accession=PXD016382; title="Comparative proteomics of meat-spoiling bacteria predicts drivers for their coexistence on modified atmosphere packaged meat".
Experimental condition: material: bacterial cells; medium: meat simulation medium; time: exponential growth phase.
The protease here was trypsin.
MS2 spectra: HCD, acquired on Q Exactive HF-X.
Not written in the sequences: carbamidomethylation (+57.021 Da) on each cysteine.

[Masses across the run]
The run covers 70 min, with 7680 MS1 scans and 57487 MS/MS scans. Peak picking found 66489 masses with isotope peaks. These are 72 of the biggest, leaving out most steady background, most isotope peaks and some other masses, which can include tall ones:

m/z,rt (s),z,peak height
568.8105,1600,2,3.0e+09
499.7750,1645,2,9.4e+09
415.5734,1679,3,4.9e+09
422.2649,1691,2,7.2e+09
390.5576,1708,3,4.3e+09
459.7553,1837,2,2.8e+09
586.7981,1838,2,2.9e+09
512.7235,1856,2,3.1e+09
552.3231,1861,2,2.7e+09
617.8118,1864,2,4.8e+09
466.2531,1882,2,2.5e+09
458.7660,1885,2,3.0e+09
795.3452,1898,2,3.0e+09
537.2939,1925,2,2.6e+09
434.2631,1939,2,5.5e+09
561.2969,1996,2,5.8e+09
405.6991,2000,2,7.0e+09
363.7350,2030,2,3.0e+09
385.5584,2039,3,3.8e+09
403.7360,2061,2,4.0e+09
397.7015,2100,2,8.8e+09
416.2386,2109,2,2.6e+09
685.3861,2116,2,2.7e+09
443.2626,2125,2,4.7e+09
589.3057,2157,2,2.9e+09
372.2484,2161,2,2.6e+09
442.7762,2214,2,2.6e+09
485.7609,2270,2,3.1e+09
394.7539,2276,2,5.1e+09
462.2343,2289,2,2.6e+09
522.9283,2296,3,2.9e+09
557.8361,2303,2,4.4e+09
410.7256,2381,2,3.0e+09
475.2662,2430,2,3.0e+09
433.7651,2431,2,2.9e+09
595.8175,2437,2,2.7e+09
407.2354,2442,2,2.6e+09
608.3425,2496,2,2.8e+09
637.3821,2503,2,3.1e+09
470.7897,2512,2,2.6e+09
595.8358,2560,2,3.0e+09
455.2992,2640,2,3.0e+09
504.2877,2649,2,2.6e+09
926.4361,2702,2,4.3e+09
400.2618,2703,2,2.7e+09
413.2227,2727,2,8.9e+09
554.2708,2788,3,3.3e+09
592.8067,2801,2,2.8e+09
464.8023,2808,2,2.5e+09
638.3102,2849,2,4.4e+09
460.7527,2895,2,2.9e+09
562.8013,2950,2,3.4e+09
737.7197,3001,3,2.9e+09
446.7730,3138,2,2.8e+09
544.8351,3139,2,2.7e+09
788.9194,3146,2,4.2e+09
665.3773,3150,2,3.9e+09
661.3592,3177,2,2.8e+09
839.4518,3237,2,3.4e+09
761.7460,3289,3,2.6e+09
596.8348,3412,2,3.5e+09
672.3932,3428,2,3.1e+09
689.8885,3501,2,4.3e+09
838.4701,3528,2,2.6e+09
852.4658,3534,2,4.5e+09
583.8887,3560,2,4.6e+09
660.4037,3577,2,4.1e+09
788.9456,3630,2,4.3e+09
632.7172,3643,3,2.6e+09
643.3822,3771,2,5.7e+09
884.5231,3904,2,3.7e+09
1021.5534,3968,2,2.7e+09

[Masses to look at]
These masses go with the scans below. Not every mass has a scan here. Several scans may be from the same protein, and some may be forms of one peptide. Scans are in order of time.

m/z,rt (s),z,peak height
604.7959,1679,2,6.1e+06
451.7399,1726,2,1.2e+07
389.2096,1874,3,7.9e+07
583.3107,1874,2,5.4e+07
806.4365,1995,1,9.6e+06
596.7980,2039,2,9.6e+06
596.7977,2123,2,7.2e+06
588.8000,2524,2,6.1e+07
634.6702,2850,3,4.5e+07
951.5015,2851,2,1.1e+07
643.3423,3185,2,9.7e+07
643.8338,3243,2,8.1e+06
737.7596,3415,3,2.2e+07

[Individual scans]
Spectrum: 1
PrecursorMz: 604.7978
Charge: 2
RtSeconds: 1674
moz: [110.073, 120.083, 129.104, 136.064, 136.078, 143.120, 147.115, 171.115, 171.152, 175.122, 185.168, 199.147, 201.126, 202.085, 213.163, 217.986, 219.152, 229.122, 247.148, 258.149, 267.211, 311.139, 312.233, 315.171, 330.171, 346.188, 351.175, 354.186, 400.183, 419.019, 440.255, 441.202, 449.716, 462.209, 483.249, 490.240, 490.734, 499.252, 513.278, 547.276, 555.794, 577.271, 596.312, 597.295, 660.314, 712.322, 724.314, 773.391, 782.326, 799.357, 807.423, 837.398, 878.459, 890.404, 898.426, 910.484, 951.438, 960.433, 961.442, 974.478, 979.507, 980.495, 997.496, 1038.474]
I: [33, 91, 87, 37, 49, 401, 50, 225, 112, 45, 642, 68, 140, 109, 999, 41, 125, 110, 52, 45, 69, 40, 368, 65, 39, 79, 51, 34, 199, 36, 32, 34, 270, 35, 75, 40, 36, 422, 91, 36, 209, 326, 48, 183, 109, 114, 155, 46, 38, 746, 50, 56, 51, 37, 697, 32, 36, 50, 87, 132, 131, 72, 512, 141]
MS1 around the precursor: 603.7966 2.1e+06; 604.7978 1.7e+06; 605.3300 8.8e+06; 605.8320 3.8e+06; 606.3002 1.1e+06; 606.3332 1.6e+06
ID: AVSNIM(ox)PEGM(ox)K - 99%
From: asparagine synthase (glutamine-hydrolyzing) (asnB, A0A1D2LRT6)
Fragment ions: 143.12 [a2]; 577.27 [y5]; 171.12 [b2]; 724.31 [y6]; 1038.47 [y9]; 974.48 [y9-CH4SO]; 660.31 [y6-CH4SO]; 513.28 [y5-CH4SO]; 129.10 [y1-H2O]; 837.40 [y7]; 351.18 [y3]; 147.12 [y1]; 258.15 [b3]; 951.44 [y8]; 462.21 [y4-H2O]; 354.19 [b4-H2O]
Likely also present: VLVVSDNHGNR (2+), giving 175.12 [y1]; 213.16 [b2]; 312.23 [b3]; 346.19 [y3]; 483.25 [y4]; 597.30 [y5]; 712.32 [y6]; 799.36 [y7]; 898.43 [y8]; 997.50 [y9]

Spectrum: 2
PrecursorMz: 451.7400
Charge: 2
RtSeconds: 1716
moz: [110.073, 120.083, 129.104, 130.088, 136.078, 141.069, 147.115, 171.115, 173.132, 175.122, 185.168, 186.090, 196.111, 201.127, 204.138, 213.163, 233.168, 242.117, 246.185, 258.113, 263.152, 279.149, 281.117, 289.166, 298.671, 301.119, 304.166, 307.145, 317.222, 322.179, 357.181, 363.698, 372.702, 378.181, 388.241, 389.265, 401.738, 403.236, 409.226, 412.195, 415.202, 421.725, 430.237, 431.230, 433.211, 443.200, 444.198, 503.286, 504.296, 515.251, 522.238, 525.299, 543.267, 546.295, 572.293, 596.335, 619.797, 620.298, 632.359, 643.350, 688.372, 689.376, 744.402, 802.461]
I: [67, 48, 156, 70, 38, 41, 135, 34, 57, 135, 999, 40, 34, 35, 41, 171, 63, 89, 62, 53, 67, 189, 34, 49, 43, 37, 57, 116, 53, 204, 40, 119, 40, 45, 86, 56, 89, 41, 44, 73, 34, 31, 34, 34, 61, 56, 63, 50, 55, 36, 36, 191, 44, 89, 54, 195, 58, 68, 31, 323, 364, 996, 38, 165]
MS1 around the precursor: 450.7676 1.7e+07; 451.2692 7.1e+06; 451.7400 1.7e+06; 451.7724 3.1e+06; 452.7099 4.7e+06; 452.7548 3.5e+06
ID: GTTPLEER - 99%
From: asparagine synthase (glutamine-hydrolyzing) (asnB, A0A1D2LRT6)
Fragment ions: 643.35 [y5]; 322.18 [y5++]; 175.12 [y1]; 363.70 [y6-H2O++]; 546.30 [y4]; 242.12 [b3-H2O]; 433.21 [y3]; 304.17 [y2]; 141.07 [b2-H2O]; 372.70 [y6++]; 357.18 [b4]; 744.40 [y6]; 415.20 [y3-H2O]

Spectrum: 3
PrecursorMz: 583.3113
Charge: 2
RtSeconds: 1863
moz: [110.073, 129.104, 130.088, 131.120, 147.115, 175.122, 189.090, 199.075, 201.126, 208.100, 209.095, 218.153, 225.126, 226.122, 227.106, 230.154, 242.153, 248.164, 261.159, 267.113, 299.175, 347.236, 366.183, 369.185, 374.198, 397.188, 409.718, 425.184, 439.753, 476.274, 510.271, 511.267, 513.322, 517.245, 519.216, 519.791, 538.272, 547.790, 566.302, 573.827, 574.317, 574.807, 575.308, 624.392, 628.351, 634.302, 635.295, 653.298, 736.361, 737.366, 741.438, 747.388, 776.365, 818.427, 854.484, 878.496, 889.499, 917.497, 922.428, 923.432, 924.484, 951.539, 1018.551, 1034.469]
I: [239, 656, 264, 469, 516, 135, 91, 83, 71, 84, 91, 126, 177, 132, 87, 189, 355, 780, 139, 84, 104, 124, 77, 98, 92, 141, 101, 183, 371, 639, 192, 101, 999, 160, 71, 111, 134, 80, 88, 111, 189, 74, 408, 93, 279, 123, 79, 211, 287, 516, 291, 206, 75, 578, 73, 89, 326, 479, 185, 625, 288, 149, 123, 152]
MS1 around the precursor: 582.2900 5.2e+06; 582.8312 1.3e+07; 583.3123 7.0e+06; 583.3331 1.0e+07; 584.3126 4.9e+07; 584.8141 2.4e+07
ID: ASEHLDPIQR - 99%
From: asparagine synthase (glutamine-hydrolyzing) (asnB, A0A1D2LRT6)
Fragment ions: 513.32 [y4]; 439.75 [y7++]; 741.44 [y6]; 628.35 [y5]; 110.07 [immonium H]; 653.30 [b6]; 510.27 [a5]; 425.18 [b4]; 397.19 [a4]; 175.12 [y1]; 538.27 [b5]; 878.50 [y7]; 547.79 [y9++]; 635.30 [b6-H2O]; 366.18 [int HLD]

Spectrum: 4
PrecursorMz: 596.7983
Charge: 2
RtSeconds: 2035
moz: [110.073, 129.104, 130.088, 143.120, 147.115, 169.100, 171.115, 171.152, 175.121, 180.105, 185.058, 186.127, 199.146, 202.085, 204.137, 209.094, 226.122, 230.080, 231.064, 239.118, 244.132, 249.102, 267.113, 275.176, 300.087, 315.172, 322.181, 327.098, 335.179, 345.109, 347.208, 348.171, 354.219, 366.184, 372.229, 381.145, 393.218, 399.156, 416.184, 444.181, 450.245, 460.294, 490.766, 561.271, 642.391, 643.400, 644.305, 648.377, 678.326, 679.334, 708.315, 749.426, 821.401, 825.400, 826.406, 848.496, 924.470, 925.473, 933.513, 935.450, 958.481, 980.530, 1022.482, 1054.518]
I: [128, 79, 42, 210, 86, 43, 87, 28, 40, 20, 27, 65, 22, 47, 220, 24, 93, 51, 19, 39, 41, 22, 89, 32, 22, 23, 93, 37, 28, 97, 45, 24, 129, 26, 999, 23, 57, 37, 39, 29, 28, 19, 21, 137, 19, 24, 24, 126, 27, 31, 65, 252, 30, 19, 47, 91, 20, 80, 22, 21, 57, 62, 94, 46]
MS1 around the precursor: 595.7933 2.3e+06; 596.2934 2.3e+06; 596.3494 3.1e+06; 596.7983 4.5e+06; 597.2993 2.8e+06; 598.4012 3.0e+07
Relative to scan 1, the neutral mass is about 16.00 Da lighter. Recurring here: that scan's b2 and y1. Moved by the same mass: that scan's y3 to 335.18, y6 to 708.32, y7 to 821.40, y8 to 935.45, y9 to 1022.48.
ID: AVSNIM(ox)PEGMK - 98%
From: asparagine synthase (glutamine-hydrolyzing) (asnB, A0A1D2LRT6)
Fragment ions: 143.12 [a2]; 1022.48 [y9]; 171.12 [b2]; 147.12 [y1]; 129.10 [y1-H2O]; 708.32 [y6]; 958.48 [y9-CH4SO]; 130.09 [y1-NH3]; 821.40 [y7]; 335.18 [y3]; 935.45 [y8]

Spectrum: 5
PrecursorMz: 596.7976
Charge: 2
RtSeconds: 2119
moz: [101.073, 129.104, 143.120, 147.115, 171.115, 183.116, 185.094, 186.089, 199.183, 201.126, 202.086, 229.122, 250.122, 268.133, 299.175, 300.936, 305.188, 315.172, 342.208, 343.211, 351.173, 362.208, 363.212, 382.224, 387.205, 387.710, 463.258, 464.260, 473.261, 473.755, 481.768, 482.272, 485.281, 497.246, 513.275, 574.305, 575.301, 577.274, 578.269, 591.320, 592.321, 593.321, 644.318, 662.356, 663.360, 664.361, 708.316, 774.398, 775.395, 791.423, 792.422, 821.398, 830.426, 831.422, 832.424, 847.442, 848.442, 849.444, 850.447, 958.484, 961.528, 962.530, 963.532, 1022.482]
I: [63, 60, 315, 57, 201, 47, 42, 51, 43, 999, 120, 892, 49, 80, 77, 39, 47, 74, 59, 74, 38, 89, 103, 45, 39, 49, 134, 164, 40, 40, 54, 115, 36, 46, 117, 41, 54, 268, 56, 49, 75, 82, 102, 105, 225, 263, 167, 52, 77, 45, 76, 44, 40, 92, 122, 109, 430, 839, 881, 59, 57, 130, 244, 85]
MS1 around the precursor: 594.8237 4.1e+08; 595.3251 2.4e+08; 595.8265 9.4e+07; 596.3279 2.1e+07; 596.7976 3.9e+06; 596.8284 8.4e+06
The same precursor as scan 4. A modification may sit on another residue here, which would move the fragments between the two sites. Shared peaks include that scan's b2, y1, y6, y7 and y9.
ID: AVSNIMPEGM(ox)K - 90%
From: asparagine synthase (glutamine-hydrolyzing) (asnB, A0A1D2LRT6)
Fragment ions: 143.12 [a2]; 577.27 [y5]; 171.12 [b2]; 708.32 [y6]; 513.28 [y5-CH4SO]; 644.32 [y6-CH4SO]; 1022.48 [y9]; 129.10 [y1-H2O]; 958.48 [y9-CH4SO]; 147.12 [y1]; 821.40 [y7]; 351.17 [y3]; 485.28 [b5]

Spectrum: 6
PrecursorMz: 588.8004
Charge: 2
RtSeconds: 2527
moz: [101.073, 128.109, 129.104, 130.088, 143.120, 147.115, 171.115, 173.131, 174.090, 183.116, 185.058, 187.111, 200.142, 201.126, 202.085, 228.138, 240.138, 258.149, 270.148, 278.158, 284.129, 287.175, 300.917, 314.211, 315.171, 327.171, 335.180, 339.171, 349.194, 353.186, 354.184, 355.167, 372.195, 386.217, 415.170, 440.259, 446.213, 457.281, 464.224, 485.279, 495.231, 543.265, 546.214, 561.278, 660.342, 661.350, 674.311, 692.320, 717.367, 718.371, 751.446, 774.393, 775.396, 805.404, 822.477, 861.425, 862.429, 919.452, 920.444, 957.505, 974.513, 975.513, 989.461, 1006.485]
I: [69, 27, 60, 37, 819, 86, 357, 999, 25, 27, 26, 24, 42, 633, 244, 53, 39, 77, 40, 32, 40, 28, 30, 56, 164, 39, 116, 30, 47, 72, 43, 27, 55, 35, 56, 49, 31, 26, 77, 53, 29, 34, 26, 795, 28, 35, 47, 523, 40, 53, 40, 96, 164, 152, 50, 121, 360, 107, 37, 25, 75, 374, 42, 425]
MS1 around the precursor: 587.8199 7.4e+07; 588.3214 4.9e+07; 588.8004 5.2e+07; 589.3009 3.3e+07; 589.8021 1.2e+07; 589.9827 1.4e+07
Compared with scan 5, this peptide measures about 15.99 Da lighter. The peaks in common include that scan's b2, b5 and y1. Moved by the same mass: scan 5's y3 to 335.18, y5 to 561.28, y6 to 692.32, y7 to 805.40, y9 to 1006.49.
ID: AVSNIMPEGMK - 99%
From: asparagine synthase (glutamine-hydrolyzing) (asnB, A0A1D2LRT6)
Fragment ions: 143.12 [a2]; 561.28 [y5]; 692.32 [y6]; 1006.49 [y9]; 171.12 [b2]; 202.09 [int SN]; 315.17 [int SNI]; 805.40 [y7]; 335.18 [y3]; 919.45 [y8]; 147.12 [y1]; 464.22 [y4]; 258.15 [b3]; 129.10 [y1-H2O]; 415.17 [int MPEG]; 372.20 [b4]; 228.14 [int NI]; 485.28 [b5]; 674.31 [y6-H2O]; 354.18 [b4-H2O]; 200.14 [int NI-CO]; 989.46 [y9-NH3]; 284.13 [int PEG]; 240.14 [b3-H2O]; 130.09 [y1-NH3]; 543.27 [y5-H2O]; 278.16 [y2]; 446.21 [y4-H2O]; 495.23 [y9-NH3++]; 355.17 [b4-NH3]; 457.28 [a5]; 174.09 [int SN-CO]; 187.11 [int VS]
Likely also present: TVLSGGPVDAMK (2+), giving 201.13 [b2]; 314.21 [b3]; 349.19 [y3]; 717.37 [y7]; 774.39 [y8]; 861.43 [y9]; 974.51 [y10]

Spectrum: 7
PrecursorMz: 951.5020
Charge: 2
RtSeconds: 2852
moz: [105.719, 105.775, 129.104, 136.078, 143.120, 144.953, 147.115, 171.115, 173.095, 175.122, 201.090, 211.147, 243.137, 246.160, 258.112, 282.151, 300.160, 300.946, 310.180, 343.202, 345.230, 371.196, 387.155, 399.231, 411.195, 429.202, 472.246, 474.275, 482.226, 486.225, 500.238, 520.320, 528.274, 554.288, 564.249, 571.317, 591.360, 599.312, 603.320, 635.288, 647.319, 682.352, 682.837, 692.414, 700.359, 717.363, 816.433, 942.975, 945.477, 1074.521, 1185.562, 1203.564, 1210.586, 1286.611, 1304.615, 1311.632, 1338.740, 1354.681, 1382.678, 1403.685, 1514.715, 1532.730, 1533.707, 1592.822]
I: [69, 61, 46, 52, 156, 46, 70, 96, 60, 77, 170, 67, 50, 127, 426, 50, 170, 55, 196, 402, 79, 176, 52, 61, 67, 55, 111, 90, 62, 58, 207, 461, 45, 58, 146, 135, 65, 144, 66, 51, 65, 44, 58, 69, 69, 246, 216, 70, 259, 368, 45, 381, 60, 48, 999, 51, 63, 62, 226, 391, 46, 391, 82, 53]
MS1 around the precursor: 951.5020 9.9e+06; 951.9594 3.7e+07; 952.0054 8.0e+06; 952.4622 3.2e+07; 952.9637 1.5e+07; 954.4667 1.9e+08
ID: YREDAPYTTITAPLYK - 90%
From: asparagine synthase (glutamine-hydrolyzing) (asnB, A0A1D2LRT6)
Fragment ions: 520.32 [y4]; 1382.68 [b12]; 310.18 [y2]; 564.25 [b4]; 147.12 [y1]; 692.41 [y6]; 647.32 [b11-H2O++]; 591.36 [y5]; 1338.74 [y12]; 1354.68 [a12]; 1210.59 [b10]; 682.84 [b12-H2O++]; 1592.82 [b14]; 136.08 [immonium Y]; 635.29 [b5]; 1311.63 [b11]; 129.10 [y1-H2O]
Likely also present: AEGIEVTEEEVNEEVAR (2+), giving 175.12 [y1]; 201.09 [b2]; 246.16 [y2]; 258.11 [b3]; 345.23 [y3]; 371.20 [b4]; 474.28 [y4]; 500.24 [b5]; 599.31 [b6]; 603.32 [y5]; 700.36 [b7]; 717.36 [y6]; 816.43 [y7]; 945.48 [y8]; 1074.52 [y9]; 1203.56 [y10]; 1304.62 [y11]; 1403.69 [y12]; 1532.73 [y13]

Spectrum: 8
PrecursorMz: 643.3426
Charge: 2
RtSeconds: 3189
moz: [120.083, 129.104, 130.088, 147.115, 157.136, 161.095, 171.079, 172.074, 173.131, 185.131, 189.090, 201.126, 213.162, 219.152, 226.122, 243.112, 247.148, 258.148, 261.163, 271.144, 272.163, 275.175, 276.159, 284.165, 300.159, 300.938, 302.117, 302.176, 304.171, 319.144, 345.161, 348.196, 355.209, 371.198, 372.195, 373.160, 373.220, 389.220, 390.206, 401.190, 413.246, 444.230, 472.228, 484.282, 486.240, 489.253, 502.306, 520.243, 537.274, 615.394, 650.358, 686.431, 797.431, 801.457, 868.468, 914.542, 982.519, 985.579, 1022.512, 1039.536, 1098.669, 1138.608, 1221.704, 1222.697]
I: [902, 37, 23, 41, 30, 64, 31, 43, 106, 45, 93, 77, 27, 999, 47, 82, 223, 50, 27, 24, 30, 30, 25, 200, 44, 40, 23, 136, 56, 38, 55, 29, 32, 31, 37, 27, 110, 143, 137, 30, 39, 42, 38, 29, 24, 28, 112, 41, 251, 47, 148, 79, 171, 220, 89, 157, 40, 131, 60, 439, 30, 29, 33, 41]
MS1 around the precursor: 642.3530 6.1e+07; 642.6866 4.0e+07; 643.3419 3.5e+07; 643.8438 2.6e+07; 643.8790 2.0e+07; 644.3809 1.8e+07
ID: FVGNAFIFNEK - 99%
From: asparagine synthase (glutamine-hydrolyzing) (asnB, A0A1D2LRT6)
Fragment ions: 219.15 [a2]; 120.08 [immonium F]; 1039.54 [y9]; 537.27 [y4]; 247.15 [b2]; 797.43 [y6]; 650.36 [y5]; 390.21 [y3]; 868.47 [y7]; 243.11 [int GNA]; 1022.51 [y9-NH3]; 304.17 [b3]; 258.15 [y2-H2O]; 172.07 [int GN]; 147.12 [y1]; 520.24 [y4-NH3]; 982.52 [y8]; 472.23 [b5-NH3]; 372.20 [y3-H2O]; 129.10 [y1-H2O]; 401.19 [b4-NH3]; 1138.61 [y10]; 489.25 [b5]; 261.16 [int FI]; 276.16 [y2]; 271.14 [int VGN]; 130.09 [y1-NH3]
Likely also present: TSLAIDAIINQK (2+), giving 189.09 [b2]; 275.18 [y2]; 302.18 [b3]; 389.22 [y3]; 502.31 [y4]; 615.39 [y5]; 686.43 [y6]; 801.46 [y7]; 914.54 [y8]; 985.58 [y9]; 1098.67 [y10]

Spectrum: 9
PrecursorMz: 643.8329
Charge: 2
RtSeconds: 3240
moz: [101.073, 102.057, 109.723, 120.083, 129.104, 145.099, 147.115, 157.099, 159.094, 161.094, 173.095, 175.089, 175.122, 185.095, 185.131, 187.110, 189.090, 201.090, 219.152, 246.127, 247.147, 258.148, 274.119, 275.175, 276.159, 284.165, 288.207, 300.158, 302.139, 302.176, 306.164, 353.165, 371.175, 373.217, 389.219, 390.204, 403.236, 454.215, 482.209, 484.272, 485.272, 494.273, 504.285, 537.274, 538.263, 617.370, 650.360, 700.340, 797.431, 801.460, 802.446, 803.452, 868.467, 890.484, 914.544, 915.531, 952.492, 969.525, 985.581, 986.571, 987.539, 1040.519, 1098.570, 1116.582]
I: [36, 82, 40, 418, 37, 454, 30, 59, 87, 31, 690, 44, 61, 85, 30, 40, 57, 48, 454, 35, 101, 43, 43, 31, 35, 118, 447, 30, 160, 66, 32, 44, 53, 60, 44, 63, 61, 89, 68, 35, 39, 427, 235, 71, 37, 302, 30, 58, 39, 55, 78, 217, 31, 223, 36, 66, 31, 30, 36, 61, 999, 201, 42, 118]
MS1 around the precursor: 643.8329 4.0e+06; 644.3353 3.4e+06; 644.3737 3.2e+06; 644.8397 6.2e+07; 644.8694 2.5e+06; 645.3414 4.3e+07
Relative to scan 8, this peptide measures about 0.98 Da heavier. The peaks in common include that scan's b2, y1, y2, y3, y4, y5, y6 and y7. Shifted by that mass: that scan's y9 to 1040.52.
ID: FVGN(deam)AFIFNEK - 95%
From: asparagine synthase (glutamine-hydrolyzing) (asnB, A0A1D2LRT6)
Fragment ions: 219.15 [a2]; 120.08 [immonium F]; 1040.52 [y9]; 247.15 [b2]; 102.06 [immonium E]; 537.27 [y4]; 390.20 [y3]; 258.15 [y2-H2O]; 797.43 [y6]; 129.10 [y1-H2O]; 276.16 [y2]; 868.47 [y7]; 650.36 [y5]; 147.12 [y1]

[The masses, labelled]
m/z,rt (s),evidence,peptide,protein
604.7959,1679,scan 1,AVSNIM(ox)PEGM(ox)K,asnB
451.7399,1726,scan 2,GTTPLEER,asnB
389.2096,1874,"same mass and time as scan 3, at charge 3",ASEHLDPIQR,asnB
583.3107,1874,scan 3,ASEHLDPIQR,asnB
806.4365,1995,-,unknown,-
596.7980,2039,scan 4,AVSNIM(ox)PEGMK,asnB
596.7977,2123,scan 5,AVSNIMPEGM(ox)K,asnB
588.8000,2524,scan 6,AVSNIMPEGMK,asnB
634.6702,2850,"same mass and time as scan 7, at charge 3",YREDAPYTTITAPLYK,asnB
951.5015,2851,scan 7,YREDAPYTTITAPLYK,asnB
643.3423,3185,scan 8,FVGNAFIFNEK,asnB
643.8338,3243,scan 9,FVGN(deam)AFIFNEK,asnB
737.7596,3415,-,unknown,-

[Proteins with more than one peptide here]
- Scans 1, 2, 3, 4, 5, 6, 7, 8 and 9: 5 peptides of asparagine synthase (glutamine-hydrolyzing) (asnB, A0A1D2LRT6). These scans cover residues 397-407, 415-433 and 442-467 of its 633 residues.